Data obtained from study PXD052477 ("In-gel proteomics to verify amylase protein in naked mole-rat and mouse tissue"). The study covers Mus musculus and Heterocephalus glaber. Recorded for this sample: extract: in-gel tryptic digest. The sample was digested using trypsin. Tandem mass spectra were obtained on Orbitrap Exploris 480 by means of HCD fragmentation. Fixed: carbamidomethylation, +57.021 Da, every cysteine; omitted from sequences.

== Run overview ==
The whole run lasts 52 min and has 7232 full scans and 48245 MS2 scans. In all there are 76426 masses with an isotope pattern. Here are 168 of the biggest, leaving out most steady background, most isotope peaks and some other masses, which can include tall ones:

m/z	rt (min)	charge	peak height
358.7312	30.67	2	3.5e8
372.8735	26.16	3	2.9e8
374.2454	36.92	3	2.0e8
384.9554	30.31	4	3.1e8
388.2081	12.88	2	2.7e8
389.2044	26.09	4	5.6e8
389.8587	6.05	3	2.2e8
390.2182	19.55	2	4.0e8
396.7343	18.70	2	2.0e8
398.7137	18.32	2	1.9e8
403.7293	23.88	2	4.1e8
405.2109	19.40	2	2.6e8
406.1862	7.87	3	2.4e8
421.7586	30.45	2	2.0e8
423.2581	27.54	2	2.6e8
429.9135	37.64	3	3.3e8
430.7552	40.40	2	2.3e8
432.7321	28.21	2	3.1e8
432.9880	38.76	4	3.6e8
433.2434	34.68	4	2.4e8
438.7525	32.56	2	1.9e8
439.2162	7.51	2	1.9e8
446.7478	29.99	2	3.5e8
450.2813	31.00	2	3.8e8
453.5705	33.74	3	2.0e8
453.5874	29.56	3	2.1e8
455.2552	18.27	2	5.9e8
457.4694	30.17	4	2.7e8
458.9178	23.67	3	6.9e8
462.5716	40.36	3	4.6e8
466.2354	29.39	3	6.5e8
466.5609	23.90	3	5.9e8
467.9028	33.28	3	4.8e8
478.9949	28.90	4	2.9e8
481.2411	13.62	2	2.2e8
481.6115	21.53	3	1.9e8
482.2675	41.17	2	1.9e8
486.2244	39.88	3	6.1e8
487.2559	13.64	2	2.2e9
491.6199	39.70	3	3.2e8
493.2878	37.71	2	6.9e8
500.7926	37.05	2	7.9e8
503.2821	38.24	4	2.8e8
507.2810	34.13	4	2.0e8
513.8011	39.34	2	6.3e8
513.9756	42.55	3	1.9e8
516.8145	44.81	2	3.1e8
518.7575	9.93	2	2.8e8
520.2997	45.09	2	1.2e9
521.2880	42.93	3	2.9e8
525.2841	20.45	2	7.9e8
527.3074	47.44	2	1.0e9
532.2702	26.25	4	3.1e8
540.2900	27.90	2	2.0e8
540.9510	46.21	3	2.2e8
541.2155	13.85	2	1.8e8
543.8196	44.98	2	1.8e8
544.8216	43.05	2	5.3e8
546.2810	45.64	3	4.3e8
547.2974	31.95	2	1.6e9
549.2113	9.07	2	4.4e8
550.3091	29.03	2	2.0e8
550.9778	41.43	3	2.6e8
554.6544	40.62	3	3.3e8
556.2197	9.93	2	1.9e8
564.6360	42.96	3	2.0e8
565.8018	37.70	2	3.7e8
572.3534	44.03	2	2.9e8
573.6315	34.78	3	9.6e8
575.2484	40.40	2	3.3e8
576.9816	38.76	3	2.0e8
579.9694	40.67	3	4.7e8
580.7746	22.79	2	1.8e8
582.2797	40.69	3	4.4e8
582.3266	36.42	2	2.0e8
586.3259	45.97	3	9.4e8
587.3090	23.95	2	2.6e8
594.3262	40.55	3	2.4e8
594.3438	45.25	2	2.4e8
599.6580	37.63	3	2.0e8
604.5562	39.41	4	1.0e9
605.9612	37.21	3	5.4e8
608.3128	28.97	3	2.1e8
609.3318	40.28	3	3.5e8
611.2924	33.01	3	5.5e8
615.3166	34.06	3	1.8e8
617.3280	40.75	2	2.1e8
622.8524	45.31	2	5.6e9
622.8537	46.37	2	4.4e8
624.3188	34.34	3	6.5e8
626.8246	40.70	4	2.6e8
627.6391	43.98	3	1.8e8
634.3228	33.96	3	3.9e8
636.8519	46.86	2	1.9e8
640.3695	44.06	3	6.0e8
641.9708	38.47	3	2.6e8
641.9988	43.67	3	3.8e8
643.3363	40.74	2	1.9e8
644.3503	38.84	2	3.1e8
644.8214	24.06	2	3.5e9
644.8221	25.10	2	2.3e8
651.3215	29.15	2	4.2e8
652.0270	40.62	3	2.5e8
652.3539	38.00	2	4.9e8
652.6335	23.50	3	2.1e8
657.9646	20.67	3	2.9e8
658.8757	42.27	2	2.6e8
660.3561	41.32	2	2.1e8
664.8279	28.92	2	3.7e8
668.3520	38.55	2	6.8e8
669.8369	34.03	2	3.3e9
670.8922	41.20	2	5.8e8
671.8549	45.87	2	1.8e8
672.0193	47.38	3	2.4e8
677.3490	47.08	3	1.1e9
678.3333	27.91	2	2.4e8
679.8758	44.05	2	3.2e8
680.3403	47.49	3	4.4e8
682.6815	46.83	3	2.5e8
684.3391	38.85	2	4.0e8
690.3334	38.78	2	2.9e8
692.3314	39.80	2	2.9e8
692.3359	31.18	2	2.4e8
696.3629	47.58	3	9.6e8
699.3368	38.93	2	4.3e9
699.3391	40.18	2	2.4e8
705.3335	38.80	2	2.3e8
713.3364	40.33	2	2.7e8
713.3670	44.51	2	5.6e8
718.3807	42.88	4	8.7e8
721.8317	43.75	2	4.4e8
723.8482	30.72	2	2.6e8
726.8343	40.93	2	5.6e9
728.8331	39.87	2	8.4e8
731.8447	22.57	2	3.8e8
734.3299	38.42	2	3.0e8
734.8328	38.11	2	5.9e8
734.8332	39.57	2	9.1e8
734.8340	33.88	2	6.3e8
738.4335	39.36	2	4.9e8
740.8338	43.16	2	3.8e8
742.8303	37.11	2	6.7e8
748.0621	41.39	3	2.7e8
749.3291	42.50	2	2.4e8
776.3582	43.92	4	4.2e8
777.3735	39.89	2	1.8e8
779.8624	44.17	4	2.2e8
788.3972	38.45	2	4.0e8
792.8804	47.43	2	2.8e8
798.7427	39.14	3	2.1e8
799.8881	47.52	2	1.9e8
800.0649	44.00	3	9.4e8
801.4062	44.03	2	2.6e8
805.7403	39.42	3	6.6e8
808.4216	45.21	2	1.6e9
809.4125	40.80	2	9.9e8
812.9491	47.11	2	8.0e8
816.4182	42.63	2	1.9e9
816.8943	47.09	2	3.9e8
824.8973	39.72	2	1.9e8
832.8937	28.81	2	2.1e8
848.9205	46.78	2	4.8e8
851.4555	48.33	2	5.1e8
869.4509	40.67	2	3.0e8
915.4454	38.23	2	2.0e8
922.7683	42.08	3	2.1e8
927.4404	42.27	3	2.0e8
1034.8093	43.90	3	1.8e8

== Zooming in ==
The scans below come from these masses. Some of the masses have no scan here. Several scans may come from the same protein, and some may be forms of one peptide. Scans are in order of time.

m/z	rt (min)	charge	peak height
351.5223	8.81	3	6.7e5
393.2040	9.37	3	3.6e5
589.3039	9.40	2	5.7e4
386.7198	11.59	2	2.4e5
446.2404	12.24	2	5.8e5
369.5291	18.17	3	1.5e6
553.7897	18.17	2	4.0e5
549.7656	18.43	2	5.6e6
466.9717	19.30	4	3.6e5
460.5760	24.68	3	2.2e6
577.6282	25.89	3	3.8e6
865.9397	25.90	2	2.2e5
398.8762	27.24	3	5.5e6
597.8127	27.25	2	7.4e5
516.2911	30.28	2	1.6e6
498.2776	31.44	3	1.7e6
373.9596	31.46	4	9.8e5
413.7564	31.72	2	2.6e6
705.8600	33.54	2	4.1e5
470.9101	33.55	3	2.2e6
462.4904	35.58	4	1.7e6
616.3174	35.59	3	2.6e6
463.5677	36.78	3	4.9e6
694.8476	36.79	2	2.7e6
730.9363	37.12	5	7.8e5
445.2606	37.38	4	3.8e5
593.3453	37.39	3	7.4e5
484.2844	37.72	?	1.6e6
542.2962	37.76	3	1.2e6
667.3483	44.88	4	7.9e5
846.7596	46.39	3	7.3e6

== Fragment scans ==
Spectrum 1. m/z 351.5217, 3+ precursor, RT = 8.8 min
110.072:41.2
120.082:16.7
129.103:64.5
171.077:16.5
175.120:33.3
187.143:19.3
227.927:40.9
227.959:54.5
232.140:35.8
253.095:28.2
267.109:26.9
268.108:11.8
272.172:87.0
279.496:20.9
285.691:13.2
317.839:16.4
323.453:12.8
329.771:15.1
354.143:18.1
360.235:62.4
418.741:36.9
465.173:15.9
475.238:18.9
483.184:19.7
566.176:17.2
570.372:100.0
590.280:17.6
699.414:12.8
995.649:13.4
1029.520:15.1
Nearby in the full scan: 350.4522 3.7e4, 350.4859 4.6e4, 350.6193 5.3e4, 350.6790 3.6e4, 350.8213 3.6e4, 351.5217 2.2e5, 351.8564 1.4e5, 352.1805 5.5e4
Candidates, best first:
  TDHEPLKGR | 0.99
Marked peaks: 570.372 is y5 | 360.235 is y3 | 110.072 is H immonium | 418.741 is y7++ | 232.140 is y2 | 175.120 is y1 | 253.095 is int(DH) | 267.109 is int(HE) | 279.496 is y7+++ | 483.184 is b4 | 354.143 is b3 | 317.839 is y8+++ | 465.173 is b4-H2O | 285.691 is y5++ | 699.414 is y6

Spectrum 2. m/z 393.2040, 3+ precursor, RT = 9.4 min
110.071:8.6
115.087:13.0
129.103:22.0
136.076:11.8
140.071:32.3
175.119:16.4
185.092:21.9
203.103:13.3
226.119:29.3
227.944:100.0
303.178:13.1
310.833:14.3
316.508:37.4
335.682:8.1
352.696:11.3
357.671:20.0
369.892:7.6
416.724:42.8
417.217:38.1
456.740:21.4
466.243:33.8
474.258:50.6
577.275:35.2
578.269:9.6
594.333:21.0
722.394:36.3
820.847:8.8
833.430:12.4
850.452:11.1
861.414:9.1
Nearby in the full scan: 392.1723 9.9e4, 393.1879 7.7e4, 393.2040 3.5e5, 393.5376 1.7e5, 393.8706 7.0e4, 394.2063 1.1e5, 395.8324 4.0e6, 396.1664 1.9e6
Candidates, best first:
  ETPQQKYQR | 0.99
Marked peaks: 474.258 is y7++ | 417.217 is y6-NH3++ | 316.508 is y7+++ | 722.394 is y5 | 466.243 is y3 | 594.333 is y4 | 175.119 is y1 | 203.103 is a2 | 303.178 is y2 | 833.430 is y6-NH3 | 136.076 is Y immonium | 850.452 is y6

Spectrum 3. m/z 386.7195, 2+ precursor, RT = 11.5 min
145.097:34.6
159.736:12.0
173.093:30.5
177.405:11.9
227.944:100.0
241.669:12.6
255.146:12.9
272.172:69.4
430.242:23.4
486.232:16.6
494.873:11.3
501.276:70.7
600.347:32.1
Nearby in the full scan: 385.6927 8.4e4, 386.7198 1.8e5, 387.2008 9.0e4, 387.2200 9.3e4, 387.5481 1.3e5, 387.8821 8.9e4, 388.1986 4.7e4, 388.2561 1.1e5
Candidates, best first:
  TAVAGTPR | 0.80
Marked peaks: 272.172 is y2 | 145.097 is a2 | 600.347 is y6 | 173.093 is b2 | 430.242 is y4 | 255.146 is y2-NH3

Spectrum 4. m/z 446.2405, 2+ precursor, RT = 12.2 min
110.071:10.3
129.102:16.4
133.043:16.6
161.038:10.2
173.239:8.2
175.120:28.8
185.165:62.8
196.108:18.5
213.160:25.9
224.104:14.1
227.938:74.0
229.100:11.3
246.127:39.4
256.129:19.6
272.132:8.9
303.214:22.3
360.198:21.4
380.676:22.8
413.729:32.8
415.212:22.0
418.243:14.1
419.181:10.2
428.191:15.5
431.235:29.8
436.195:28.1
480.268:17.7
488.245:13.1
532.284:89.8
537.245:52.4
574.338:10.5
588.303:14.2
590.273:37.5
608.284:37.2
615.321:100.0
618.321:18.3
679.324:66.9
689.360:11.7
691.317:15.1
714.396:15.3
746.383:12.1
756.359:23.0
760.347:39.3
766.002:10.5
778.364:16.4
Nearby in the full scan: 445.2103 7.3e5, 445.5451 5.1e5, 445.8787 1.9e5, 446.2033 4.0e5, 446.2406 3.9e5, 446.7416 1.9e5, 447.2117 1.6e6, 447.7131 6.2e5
Candidates, best first:
  LVM(ox)TAANR | 0.99
Marked peaks: 615.321 is y6-CH4SO | 532.284 is b5 | 679.324 is y6 | 185.165 is a2 | 431.235 is y4 | 175.120 is y1 | 213.160 is b2 | 360.198 is b3 | 714.396 is y7-CH4SO | 272.132 is y2-NH3

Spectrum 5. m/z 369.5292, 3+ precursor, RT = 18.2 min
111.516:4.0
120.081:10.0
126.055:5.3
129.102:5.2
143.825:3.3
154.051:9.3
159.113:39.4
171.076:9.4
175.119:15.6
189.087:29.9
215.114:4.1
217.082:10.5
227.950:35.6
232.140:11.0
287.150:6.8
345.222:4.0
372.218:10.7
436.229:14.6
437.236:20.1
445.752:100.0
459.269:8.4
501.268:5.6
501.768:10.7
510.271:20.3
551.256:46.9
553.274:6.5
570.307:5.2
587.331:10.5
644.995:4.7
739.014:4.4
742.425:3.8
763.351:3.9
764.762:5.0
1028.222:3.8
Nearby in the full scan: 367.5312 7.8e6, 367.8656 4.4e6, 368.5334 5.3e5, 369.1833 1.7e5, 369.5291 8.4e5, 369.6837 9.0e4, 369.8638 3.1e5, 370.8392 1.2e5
Candidates, best first:
  SEFRQNLGR | 0.99
Marked peaks: 445.752 is y7++ | 189.087 is a2 | 510.271 is y8++ | 437.236 is y7-NH3++ | 175.119 is y1 | 232.140 is y2 | 372.218 is y6++ | 587.331 is y5 | 217.082 is b2 | 120.081 is F immonium | 459.269 is y4 | 501.268 is y8-H2O++ | 215.114 is y2-NH3 | 345.222 is y3

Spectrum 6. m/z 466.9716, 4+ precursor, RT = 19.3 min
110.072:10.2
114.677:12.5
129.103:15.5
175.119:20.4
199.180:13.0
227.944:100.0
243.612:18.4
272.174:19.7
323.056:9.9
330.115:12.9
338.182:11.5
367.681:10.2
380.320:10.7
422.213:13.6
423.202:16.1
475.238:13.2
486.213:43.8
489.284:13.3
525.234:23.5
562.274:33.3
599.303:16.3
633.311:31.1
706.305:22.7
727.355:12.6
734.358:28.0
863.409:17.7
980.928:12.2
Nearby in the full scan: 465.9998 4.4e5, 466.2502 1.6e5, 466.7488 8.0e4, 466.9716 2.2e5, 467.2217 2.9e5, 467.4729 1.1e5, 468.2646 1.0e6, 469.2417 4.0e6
Candidates, best first:
  EAM(ox)RLQAGEETASHYR | 0.99
Marked peaks: 486.213 is b4-H2O | 562.274 is y4 | 633.311 is y5 | 734.358 is y6 | 525.234 is y9++ | 175.119 is y1 | 243.612 is b4-H2O++ | 863.409 is y7 | 599.303 is b5-H2O | 423.202 is y7-H2O++ | 475.238 is y3 | 330.115 is b3-H2O | 727.355 is b6-H2O | 338.182 is y2 | 367.681 is y6++ | 110.072 is H immonium

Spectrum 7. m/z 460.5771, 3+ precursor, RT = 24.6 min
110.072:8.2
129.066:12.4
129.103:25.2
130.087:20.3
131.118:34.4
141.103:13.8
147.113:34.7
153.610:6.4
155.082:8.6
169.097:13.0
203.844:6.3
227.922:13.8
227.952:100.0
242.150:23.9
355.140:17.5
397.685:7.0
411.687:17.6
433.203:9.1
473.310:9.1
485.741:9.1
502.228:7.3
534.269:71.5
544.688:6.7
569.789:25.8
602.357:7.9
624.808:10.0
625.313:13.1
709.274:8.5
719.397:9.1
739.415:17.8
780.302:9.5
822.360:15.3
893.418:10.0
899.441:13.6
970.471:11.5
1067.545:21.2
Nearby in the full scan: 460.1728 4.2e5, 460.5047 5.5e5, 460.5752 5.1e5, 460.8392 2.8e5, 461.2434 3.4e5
Candidates, best first:
  LQAPACHENLVK | 0.99
Marked peaks: 534.269 is y9++ | 147.113 is y1 | 569.789 is y10++ | 129.103 is y1-H2O | 242.150 is b2 | 130.087 is y1-NH3 | 739.415 is y6 | 141.103 is int(AP-CO) | 899.441 is y7 | 625.313 is y11-H2O++ isotope | 169.097 is int(AP) | 970.471 is y8 | 624.808 is y11-H2O++ | 473.310 is y4 | 485.741 is y8++ | 709.274 is int(PACHEN) | 110.072 is H immonium | 602.357 is y5 | 502.228 is b9-H2O++

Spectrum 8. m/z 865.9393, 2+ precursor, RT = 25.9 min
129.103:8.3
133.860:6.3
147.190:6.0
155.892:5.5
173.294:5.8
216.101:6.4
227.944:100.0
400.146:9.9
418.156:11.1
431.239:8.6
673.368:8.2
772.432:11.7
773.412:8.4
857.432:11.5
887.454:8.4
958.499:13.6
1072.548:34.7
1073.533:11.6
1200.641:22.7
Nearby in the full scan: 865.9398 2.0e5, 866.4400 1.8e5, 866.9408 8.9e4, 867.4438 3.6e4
Candidates, best first:
  SDSQLKNADVELQQR | 0.99
Marked peaks: 1072.548 is y9 | 1200.641 is y10 | 958.499 is y8 | 772.432 is y6 | 857.432 is p-NH3++ | 418.156 is b4 | 400.146 is b4-H2O | 431.239 is y3 | 887.454 is y7 | 673.368 is y5 | 216.101 is int(SQ)

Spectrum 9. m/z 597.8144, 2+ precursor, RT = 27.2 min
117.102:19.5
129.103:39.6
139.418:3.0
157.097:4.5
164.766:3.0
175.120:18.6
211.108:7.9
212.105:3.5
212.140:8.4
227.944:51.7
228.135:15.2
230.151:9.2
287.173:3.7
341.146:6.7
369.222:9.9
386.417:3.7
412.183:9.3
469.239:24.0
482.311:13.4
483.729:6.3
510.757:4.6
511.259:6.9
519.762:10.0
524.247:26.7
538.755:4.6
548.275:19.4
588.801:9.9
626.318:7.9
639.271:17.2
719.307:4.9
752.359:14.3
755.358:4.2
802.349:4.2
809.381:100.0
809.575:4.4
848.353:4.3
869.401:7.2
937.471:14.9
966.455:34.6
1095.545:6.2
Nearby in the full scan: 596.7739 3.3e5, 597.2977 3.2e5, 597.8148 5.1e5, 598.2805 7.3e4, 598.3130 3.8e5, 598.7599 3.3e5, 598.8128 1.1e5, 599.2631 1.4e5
Candidates, best first:
  VGTKGLDFSDR | 0.90
Marked peaks: 809.381 is y7 | 129.103 is a2 | 524.247 is y4 | 469.239 is y8++ | 548.275 is y10++ | 175.120 is y1 | 639.271 is y5 | 937.471 is y8 | 752.359 is y6 | 519.762 is y9++ | 588.801 is p-H2O++ | 230.151 is a3 | 511.259 is y9-NH3++ | 1095.545 is y10 | 510.757 is b10++ | 157.097 is b2 | 287.173 is int(GTK)

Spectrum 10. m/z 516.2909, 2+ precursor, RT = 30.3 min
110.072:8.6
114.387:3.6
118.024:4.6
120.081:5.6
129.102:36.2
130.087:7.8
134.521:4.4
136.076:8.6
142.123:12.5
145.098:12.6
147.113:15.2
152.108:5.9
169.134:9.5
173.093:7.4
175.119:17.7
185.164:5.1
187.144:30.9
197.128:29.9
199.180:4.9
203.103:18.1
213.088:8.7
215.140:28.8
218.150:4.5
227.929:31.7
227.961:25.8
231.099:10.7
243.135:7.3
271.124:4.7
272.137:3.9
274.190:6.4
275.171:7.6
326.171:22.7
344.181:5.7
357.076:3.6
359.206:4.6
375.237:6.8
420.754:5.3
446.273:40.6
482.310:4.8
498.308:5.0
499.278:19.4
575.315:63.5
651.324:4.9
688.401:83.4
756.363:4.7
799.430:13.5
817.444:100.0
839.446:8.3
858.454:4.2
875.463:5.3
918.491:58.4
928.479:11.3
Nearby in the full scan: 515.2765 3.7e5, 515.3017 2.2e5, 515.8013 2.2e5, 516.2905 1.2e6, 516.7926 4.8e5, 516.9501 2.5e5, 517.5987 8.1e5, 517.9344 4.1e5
Candidates, best first:
  LTELEATVR | 0.99
Marked peaks: 817.444 is y7 | 688.401 is y6 | 575.315 is y5 | 918.491 is y8 | 446.273 is y4 | 187.144 is a2 | 197.128 is b2-H2O | 215.140 is b2 | 326.171 is b3-H2O | 203.103 is int(TE-CO) | 175.119 is y1 | 799.430 is y7-H2O | 145.098 is int(AT-CO) | 231.099 is int(TE) | 213.088 is int(TE-H2O) | 839.446 is b8-H2O | 173.093 is int(AT) | 243.135 is int(EL) | 375.237 is y3 | 274.190 is y2 | 344.181 is b3

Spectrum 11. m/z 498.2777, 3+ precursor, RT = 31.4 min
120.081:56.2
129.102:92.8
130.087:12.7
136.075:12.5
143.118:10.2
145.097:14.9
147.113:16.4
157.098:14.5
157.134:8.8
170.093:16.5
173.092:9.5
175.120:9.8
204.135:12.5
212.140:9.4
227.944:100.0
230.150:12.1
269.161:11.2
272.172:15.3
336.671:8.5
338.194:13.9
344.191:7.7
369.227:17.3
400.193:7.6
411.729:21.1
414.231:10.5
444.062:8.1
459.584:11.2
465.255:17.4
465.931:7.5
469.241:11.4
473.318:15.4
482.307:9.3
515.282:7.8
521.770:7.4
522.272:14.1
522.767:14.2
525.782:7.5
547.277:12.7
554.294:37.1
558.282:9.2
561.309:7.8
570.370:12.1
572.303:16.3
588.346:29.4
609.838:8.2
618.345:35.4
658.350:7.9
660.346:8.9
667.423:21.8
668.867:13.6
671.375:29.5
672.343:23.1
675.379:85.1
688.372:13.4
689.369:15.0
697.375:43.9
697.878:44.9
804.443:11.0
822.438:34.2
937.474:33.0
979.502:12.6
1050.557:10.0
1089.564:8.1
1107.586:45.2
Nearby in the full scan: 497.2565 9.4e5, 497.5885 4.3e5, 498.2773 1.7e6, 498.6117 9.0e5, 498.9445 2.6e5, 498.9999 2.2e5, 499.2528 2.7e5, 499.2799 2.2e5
Against scan 9, the neutral mass is about 298.20 Da heavier. The peaks in common include scan 9's b2. Moved by the same mass: scan 9's y1 to 473.318 (y4 here), y4 to 822.438 (y7 here), y5 to 937.474 (y8 here), y6 to 1050.557 (y9 here), y7 to 1107.586 (y10 here).
Candidates, best first:
  VGTKGLDFSDRIGK | 0.99
Marked peaks: 129.102 is a2 | 675.379 is y6 | 120.081 is F immonium | 1107.586 is y10 | 697.878 is y13++ isotope | 697.375 is y13++ | 554.294 is y10++ | 618.345 is y11++ | 822.438 is y7 | 937.474 is y8 | 671.375 is b7 | 588.346 is y5 | 411.729 is y7++ | 465.255 is y13+++ | 147.113 is y1 | 473.318 is y4 | 157.098 is b2 | 338.194 is y6++ | 668.867 is y12++ | 688.372 is y13-H2O++ | 130.087 is y1-NH3 | 204.135 is y2 | 230.150 is a3 | 469.241 is y8++ | 804.443 is y7-H2O | 1050.557 is y9 | 660.346 is y12-NH3++ | 1089.564 is y10-H2O | 658.350 is y6-NH3 | 344.191 is int(GTKG) | 525.782 is y9++

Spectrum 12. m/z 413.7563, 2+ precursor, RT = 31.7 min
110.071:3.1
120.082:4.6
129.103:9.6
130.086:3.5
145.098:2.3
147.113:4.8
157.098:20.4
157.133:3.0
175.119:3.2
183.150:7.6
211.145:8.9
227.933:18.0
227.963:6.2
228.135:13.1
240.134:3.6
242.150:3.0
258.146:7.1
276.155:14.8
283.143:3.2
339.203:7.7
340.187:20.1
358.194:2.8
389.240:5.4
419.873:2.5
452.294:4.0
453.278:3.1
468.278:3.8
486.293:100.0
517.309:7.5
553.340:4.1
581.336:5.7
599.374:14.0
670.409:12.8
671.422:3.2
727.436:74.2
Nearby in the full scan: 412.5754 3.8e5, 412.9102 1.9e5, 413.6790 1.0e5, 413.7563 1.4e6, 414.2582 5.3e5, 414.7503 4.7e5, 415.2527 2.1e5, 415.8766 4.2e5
Candidates, best first:
  VGALPLEK | 0.99
Marked peaks: 486.293 is y4 | 727.436 is y7 | 157.098 is b2 | 340.187 is int(PLE) | 276.155 is y2 | 599.374 is y5 | 228.135 is b3 | 670.409 is y6 | 129.103 is a2 | 211.145 is int(LP) | 339.203 is int(GALP) | 183.150 is int(LP-CO) | 258.146 is y2-H2O | 389.240 is y3 | 147.113 is y1 | 468.278 is y4-H2O | 130.086 is y1-NH3 | 242.150 is int(GAL)

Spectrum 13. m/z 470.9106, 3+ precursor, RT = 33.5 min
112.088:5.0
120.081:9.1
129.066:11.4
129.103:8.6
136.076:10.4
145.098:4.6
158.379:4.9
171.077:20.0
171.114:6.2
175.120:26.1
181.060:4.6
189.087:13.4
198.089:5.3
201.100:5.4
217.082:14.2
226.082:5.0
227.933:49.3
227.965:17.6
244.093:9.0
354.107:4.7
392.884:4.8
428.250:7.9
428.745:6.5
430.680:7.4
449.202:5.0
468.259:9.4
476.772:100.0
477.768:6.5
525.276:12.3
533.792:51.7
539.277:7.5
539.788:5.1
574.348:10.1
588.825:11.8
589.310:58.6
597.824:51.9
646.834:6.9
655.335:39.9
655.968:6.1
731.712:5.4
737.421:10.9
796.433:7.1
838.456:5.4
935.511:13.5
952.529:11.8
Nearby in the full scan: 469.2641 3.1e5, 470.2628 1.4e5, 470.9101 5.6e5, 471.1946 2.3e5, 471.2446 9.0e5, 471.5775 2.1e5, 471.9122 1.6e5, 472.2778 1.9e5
Candidates, best first:
  TDQNPTYFLRR | 0.99
Marked peaks: 476.772 is y7++ | 589.310 is y9-NH3++ | 597.824 is y9++ | 533.792 is y8++ | 655.335 is y10++ | 175.120 is y1 | 217.082 is b2 | 935.511 is y7-NH3 | 189.087 is a2 | 525.276 is y8-NH3++ | 588.825 is y9-H2O++ | 952.529 is y7 | 737.421 is y5-NH3 | 136.076 is Y immonium | 574.348 is y4-NH3 | 468.259 is y7-NH3++ | 120.081 is F immonium | 244.093 is int(DQ) | 428.250 is y6++ | 646.834 is y10-NH3++ | 838.456 is y6-NH3 | 112.088 is R-NH3 immonium

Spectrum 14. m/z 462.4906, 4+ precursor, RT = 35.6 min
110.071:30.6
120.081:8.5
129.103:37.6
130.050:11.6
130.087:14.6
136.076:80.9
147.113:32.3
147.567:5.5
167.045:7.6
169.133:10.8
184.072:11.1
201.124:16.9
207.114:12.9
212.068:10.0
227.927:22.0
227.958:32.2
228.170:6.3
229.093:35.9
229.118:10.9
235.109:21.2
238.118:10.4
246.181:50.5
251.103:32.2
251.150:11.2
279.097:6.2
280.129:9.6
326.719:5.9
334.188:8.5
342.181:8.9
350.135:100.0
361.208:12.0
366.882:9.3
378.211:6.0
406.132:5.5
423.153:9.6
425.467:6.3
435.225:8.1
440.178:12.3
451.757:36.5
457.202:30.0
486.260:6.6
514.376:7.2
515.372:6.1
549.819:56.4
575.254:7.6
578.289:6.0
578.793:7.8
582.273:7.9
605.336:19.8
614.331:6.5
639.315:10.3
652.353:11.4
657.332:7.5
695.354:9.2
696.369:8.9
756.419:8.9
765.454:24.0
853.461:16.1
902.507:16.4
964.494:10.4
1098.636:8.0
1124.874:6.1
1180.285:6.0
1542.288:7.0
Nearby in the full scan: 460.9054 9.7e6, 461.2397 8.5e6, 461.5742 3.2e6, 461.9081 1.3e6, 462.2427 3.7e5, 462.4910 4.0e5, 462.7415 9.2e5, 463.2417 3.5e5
Candidates, best first:
  NNIDYEPVHLYKDVK | 0.99
Marked peaks: 136.076 is Y immonium | 549.819 is y9++ | 246.181 is y2 | 129.103 is y1-H2O | 451.757 is y7++ | 229.093 is b2 | 147.113 is y1 | 251.103 is int(DY-CO) | 110.071 is H immonium | 457.202 is b4 | 765.454 is y6 | 605.336 is y10-H2O++ | 201.124 is int(ID-CO) | 902.507 is y7 | 130.087 is y1-NH3 | 440.178 is b4-NH3 | 361.208 is y3 | 251.150 is int(HL) | 229.118 is int(ID) | 212.068 is b2-NH3 | 366.882 is y9+++ | 342.181 is b3 | 334.188 is int(PVH) | 1098.636 is y9 | 614.331 is y10++ | 228.170 is y2-H2O | 279.097 is int(DY)

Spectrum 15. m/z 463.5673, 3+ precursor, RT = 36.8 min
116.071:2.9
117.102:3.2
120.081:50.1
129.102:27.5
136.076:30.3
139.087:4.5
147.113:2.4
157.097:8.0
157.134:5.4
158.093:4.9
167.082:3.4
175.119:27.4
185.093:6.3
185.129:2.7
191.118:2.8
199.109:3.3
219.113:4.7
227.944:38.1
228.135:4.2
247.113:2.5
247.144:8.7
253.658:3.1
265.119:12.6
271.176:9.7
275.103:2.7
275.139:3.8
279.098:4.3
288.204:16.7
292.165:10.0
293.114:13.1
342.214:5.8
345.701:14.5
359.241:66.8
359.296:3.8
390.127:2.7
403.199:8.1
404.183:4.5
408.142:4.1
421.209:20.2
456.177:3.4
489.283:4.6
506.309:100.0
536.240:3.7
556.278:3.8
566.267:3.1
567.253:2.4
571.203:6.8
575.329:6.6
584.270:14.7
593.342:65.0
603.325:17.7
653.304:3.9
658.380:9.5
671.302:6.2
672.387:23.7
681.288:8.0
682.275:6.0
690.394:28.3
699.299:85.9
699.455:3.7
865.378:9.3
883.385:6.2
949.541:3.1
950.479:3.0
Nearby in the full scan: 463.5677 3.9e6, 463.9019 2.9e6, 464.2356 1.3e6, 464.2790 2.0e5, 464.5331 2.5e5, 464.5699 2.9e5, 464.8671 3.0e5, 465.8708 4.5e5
Candidates, best first:
  KYEYDPSFAIR | 0.99
Marked peaks: 506.309 is y4 | 699.299 is b5 | 359.241 is y3 | 593.342 is y5 | 120.081 is F immonium | 136.076 is Y immonium | 690.394 is y6 | 175.119 is y1 | 672.387 is y6-H2O | 421.209 is b3 | 288.204 is y2 | 584.270 is b4 | 345.701 is y6++ | 293.114 is int(YE) | 265.119 is int(YE-CO) | 292.165 is b2 | 271.176 is y2-NH3 | 865.378 is b7-H2O | 403.199 is b3-H2O | 681.288 is b5-H2O | 157.097 is int(PS-CO) | 571.203 is int(YEYD) | 575.329 is y5-H2O | 185.093 is int(PS) | 671.302 is a5 | 883.385 is b7 | 682.275 is b5-NH3 | 342.214 is y3-NH3 | 157.134 is int(AI-CO) | 158.093 is y1-NH3 | 219.113 is int(FA) | 489.283 is y4-NH3 | 404.183 is b3-NH3 | 279.098 is int(YD) | 408.142 is int(EYD) | 275.139 is b2-NH3 | 556.278 is a4 | 167.082 is int(PS-H2O) | 456.177 is int(YEY) | 253.658 is y4++ | 566.267 is b4-H2O | 950.479 is y8-H2O | 191.118 is int(FA-CO) | 390.127 is int(EYD-H2O) | 185.129 is int(AI) | 275.103 is int(YE-H2O)

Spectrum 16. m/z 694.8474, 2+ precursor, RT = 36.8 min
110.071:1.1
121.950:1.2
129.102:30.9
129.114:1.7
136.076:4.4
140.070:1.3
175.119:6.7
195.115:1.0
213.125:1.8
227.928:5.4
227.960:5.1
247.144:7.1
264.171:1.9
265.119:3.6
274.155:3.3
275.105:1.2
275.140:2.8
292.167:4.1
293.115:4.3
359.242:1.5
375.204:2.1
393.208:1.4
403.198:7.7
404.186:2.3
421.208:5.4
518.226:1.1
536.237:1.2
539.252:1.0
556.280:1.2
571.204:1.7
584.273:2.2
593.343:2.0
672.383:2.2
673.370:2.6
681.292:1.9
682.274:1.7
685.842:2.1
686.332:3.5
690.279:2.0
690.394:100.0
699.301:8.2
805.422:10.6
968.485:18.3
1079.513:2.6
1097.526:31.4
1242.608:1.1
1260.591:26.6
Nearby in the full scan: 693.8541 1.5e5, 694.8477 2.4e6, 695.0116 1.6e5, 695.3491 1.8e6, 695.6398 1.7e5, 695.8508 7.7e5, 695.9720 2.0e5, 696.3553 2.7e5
Same neutral mass as scan 15, in a different charge state and at about the same time. The peaks in common include scan 15's b2, b3, b4, b5, y1, y3, y5 and y6.
Candidates, best first:
  KYEYDPSFAIR | 0.99
Marked peaks: 690.394 is y6 | 1097.526 is y9 | 1260.591 is y10 | 968.485 is y8 | 805.422 is y7 | 699.301 is b5 | 403.198 is b3-H2O | 175.119 is y1 | 421.208 is b3 | 136.076 is Y immonium | 293.115 is int(YE) | 292.167 is b2 | 265.119 is int(YE-CO) | 686.332 is p-NH3++ | 274.155 is b2-H2O | 275.140 is b2-NH3 | 673.370 is y6-NH3 | 1079.513 is y9-H2O | 404.186 is b3-NH3 | 672.383 is y6-H2O | 584.273 is b4 | 685.842 is p-H2O++ | 593.343 is y5 | 264.171 is a2 | 681.292 is b5-H2O | 129.114 is R immonium | 682.274 is b5-NH3 | 571.204 is int(YEYD) | 359.242 is y3 | 556.280 is a4 | 275.105 is int(YE-H2O)

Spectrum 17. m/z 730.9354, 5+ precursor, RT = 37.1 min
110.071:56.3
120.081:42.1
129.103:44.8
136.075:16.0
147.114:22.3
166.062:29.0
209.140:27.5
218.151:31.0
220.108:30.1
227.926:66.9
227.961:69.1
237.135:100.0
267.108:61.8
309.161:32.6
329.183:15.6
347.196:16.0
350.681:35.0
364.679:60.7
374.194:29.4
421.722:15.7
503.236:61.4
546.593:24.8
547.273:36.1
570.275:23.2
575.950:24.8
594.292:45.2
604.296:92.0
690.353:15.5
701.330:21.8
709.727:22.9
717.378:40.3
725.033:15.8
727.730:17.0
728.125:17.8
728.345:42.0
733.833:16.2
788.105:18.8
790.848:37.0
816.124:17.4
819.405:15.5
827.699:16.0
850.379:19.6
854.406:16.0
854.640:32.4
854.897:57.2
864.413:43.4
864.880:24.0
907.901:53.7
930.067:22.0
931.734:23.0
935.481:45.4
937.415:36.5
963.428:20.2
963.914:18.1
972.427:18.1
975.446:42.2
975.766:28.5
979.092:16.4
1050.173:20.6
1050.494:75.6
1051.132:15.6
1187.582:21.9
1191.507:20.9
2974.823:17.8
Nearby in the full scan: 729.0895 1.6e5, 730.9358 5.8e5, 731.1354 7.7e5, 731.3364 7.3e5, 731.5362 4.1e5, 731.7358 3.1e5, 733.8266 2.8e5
Candidates, best first:
  VHHEPQLSDKVHDDAQSFDYDHDAFLGAEEAK | 0.99
Marked peaks: 237.135 is b2 | 604.296 is y6 | 1050.494 is y10 | 267.108 is int(HE) | 503.236 is b4 | 364.679 is b6++ | 854.897 is b15++ | 110.071 is H immonium | 907.901 is y16++ | 935.481 is y9 | 594.292 is y11++ | 129.103 is y1-H2O | 120.081 is F immonium | 728.345 is b6 | 717.378 is y7 | 790.848 is y14++ | 937.415 is y25+++ | 547.273 is y5 | 350.681 is y7-NH3++ | 218.151 is y2 | 374.194 is b3 | 209.140 is a2 | 546.593 is b14+++ | 570.275 is b15+++ | 147.114 is y1 | 1187.582 is y11 | 963.428 is y17-NH3++ | 347.196 is y3 | 136.075 is Y immonium | 329.183 is y3-H2O

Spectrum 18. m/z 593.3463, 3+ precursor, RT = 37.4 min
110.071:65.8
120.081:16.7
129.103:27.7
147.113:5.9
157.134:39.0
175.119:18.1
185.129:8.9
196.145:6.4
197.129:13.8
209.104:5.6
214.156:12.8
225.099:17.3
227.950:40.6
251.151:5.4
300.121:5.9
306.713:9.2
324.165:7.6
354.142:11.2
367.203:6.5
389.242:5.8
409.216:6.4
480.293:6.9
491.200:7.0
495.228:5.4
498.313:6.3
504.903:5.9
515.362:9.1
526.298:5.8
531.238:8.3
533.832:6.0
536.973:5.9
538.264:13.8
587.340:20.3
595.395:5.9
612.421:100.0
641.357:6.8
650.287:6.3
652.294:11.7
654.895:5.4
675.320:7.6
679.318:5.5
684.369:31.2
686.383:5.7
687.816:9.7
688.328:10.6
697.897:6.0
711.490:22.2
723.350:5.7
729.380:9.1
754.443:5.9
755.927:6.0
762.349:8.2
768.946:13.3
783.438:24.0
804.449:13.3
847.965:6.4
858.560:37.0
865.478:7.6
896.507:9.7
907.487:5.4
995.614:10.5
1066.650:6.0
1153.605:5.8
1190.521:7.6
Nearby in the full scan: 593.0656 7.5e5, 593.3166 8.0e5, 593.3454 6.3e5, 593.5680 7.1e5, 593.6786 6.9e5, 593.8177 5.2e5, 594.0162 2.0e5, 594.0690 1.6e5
Candidates, best first:
  QLAALKQ(deam)QLVASHLEK | 0.90
  QLAALKQQ(deam)LVASHLEK | 0.10
Marked peaks, taking the likeliest candidate: 110.071 is H immonium | 684.369 is y6 | 129.103 is y1-H2O | 783.438 is y7 | 587.340 is p-H2O+++ | 768.946 is y14++ | 214.156 is a2 | 896.507 is y8 | 865.478 is b8-NH3 | 641.357 is y11++ | 367.203 is b4-NH3 | 409.216 is int(ASHL) | 697.897 is y12++ | 754.443 is b7 | 147.113 is y1 | 389.242 is y3 | 1153.605 is y10 | 526.298 is y4 | 686.383 is b13-H2O++

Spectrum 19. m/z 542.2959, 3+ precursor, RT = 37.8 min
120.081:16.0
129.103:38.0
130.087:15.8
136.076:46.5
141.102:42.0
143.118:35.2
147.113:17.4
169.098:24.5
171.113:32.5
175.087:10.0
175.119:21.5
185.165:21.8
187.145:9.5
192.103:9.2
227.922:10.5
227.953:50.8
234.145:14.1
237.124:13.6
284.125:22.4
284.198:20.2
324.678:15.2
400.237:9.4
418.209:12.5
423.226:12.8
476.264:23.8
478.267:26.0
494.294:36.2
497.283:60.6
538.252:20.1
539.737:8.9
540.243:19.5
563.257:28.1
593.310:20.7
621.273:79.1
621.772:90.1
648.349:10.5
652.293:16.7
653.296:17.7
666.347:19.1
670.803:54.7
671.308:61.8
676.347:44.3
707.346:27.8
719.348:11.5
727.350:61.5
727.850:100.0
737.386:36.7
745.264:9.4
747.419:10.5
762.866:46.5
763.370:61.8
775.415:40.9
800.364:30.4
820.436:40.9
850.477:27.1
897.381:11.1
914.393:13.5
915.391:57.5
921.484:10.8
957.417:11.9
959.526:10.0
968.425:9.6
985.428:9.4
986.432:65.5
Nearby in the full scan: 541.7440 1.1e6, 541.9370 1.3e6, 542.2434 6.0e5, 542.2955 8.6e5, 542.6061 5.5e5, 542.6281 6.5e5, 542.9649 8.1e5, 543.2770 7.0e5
Candidates, best first:
  ENRYIVLAKDFEK | 0.99
Marked peaks: 136.076 is Y immonium | 676.347 is b5 | 775.415 is b6 | 129.103 is y1-H2O | 737.386 is y6 | 563.257 is b4 | 850.477 is y7 | 593.310 is b10-NH3++ | 538.252 is y4 | 666.347 is y5 | 147.113 is y1 | 120.081 is F immonium | 130.087 is y1-NH3 | 324.678 is y5-H2O++ | 423.226 is y3 | 747.419 is a6 | 648.349 is a5 | 959.526 is b8

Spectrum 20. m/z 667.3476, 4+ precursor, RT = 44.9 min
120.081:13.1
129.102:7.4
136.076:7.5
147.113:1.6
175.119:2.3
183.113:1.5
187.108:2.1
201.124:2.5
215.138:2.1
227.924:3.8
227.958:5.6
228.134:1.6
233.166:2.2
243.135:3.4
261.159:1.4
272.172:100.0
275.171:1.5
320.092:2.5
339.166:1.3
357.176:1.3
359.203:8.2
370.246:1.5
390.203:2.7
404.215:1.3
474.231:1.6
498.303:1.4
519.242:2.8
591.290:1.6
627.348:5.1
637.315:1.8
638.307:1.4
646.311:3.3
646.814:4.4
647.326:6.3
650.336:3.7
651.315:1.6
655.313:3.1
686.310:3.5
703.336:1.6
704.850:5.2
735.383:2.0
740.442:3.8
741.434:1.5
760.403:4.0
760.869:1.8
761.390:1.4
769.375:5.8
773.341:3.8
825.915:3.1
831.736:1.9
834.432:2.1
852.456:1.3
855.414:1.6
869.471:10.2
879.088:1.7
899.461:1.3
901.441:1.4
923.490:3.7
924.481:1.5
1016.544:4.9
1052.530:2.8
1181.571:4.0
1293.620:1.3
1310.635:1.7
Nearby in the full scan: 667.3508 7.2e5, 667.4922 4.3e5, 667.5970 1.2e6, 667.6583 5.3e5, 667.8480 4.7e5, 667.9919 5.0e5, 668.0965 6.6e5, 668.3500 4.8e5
Candidates, best first:
  KLQQELEFLEVQEEYIKDEQK | 0.99
Marked peaks: 120.081 is F immonium | 869.471 is b7 | 136.076 is Y immonium | 129.102 is y1-H2O | 769.375 is y12++ | 704.850 is y11++ | 627.348 is b5 | 1016.544 is b8 | 646.814 is y10-H2O++ isotope | 1181.571 is y9 | 923.490 is y7 | 646.311 is y10-H2O++ | 655.313 is y10++ | 825.915 is y13++ | 519.242 is y4 | 1052.530 is y8 | 390.203 is int(LEF) | 760.869 is y12-NH3++ | 591.290 is y9++ | 147.113 is y1 | 275.171 is y2 | 370.246 is b3 | 498.303 is b4 | 852.456 is b7-NH3 | 357.176 is int(EVQ) | 339.166 is int(EVQ-H2O) | 899.461 is y14++ | 404.215 is y3

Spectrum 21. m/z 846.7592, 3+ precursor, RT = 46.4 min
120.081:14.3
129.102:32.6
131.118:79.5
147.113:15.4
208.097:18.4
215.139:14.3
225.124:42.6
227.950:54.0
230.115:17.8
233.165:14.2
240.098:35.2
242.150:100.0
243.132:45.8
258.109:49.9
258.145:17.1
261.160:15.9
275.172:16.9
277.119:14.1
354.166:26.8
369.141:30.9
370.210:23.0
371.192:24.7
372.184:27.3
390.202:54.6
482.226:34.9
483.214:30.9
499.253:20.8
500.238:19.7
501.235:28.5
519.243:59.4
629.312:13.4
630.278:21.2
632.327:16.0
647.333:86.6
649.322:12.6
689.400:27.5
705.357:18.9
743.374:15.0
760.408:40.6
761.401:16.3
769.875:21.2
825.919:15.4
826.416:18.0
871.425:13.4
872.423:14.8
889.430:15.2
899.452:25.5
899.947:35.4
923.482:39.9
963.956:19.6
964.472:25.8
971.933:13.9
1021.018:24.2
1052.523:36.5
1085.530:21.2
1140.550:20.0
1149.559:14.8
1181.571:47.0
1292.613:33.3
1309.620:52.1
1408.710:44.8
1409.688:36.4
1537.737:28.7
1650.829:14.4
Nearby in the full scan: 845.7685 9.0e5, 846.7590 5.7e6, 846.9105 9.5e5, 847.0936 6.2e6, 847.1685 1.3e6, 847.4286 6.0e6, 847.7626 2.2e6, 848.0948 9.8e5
Against scan 20, the neutral mass is about 128.11 Da lighter. Recurring here: that scan's y1, y2, y4, y7, y8, y9, y13++ and y14++. Shifted by that mass: that scan's b5 to 499.253 (b4 here).
Candidates, best first:
  LQQELEFLEVQEEYIKDEQK | 0.99
Marked peaks: 242.150 is b2 | 647.333 is y5 | 519.243 is y4 | 390.202 is int(LEF) | 1309.620 is y10 | 258.109 is int(QE) | 1181.571 is y9 | 1408.710 is y11 | 225.124 is b2-NH3 | 923.482 is y7 | 1052.523 is y8 | 899.947 is y14++ isotope | 240.098 is int(QE-H2O) | 482.226 is b4-NH3 | 1292.613 is y10-NH3 | 129.102 is y1-H2O | 1537.737 is y12 | 501.235 is y4-H2O | 899.452 is y14++ | 371.192 is int(QEL) | 370.210 is b3 | 499.253 is b4 | 1140.550 is y18-NH3++ | 500.238 is int(QELE) | 826.416 is y13++ isotope | 230.115 is int(QE-CO) | 258.145 is y2-NH3 | 275.172 is y2 | 261.160 is int(FL) | 825.919 is y13++ | 147.113 is y1 | 872.423 is b7-NH3 isotope | 1650.829 is y13 | 120.081 is F immonium | 233.165 is int(FL-CO) | 277.119 is int(EF) | 871.425 is b7-NH3

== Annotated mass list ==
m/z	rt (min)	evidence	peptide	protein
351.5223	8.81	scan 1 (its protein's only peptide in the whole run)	TDHEPLKGR	Cpeb3 (rests on one peptide)
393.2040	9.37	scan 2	ETPQQKYQR	Dctn2
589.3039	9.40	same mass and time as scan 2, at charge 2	ETPQQKYQR	Dctn2
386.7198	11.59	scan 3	TAVAGTPR (uncertain)	Ncdn, if the peptide is right
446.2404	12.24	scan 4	LVM(ox)TAANR	HADHB
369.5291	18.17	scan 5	SEFRQNLGR	Ap2a2 (or a close relative)
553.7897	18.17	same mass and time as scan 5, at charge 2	SEFRQNLGR	Ap2a2 (or a close relative)
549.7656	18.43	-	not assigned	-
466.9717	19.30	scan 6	EAM(ox)RLQAGEETASHYR	Ncdn
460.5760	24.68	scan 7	LQAPACHENLVK	Ap2a2
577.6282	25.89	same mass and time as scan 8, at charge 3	SDSQLKNADVELQQR	Ap2a2
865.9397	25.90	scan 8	SDSQLKNADVELQQR	Ap2a2
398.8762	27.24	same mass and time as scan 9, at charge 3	VGTKGLDFSDR	Dctn2
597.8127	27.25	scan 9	VGTKGLDFSDR	Dctn2
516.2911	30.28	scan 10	LTELEATVR	Dctn2
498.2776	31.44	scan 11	VGTKGLDFSDRIGK	Dctn2
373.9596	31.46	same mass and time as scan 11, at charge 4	VGTKGLDFSDRIGK	Dctn2
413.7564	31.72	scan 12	VGALPLEK	HADHB
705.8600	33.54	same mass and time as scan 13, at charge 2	TDQNPTYFLRR	Nt5dc3
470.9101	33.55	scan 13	TDQNPTYFLRR	Nt5dc3
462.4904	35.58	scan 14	NNIDYEPVHLYKDVK	Nt5dc3
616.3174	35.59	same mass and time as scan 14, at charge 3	NNIDYEPVHLYKDVK	Nt5dc3
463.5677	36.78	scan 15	KYEYDPSFAIR	Nt5dc3
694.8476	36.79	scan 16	KYEYDPSFAIR	Nt5dc3
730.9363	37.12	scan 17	VHHEPQLSDKVHDDAQSFDYDHDAFLGAEEAK	Calumenin (G5BH98)
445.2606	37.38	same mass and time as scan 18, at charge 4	QLAALKQ(deam)QLVASHLEK (site uncertain)	Dctn2
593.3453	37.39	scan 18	QLAALKQ(deam)QLVASHLEK (site uncertain)	Dctn2
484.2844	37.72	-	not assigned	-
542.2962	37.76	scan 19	ENRYIVLAKDFEK	Psmc4
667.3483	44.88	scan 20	KLQQELEFLEVQEEYIKDEQK	Psmc4
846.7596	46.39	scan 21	LQQELEFLEVQEEYIKDEQK	Psmc4

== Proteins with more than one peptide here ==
- Scans 2, 9, 10, 11 and 18: 5 peptides of Dynactin subunit 2 (Dctn2, Q99KJ8, Mus musculus). These scans cover residues 62-75, 97-105, 141-156 and 232-240 of its 402 residues.
- Scans 4 and 12: 2 peptides of Trifunctional enzyme subunit beta, mitochondrial (HADHB, A0A0P6J9P3, Heterocephalus glaber). These scans cover residues 410-417 and 438-445 of its 475 residues.
- Scans 5, 7 and 8: 3 peptides of AP-2 complex subunit alpha-2 (Ap2a2, P17427, Mus musculus). These scans cover residues 486-497, 564-578 and 728-736 of its 938 residues. 1 of the peptides could also come from a close relative.
- Scans 13, 14, 15 and 16: 3 peptides of 5'-nucleotidase domain-containing protein 3 (Nt5dc3, Q3UHB1, Mus musculus). These scans cover residues 136-146, 235-249 and 480-490 of its 546 residues.
- Scans 19, 20 and 21: 3 peptides of 26S proteasome regulatory subunit 6B (Psmc4, P54775, Mus musculus). These scans cover residues 46-66 and 389-401 of its 418 residues.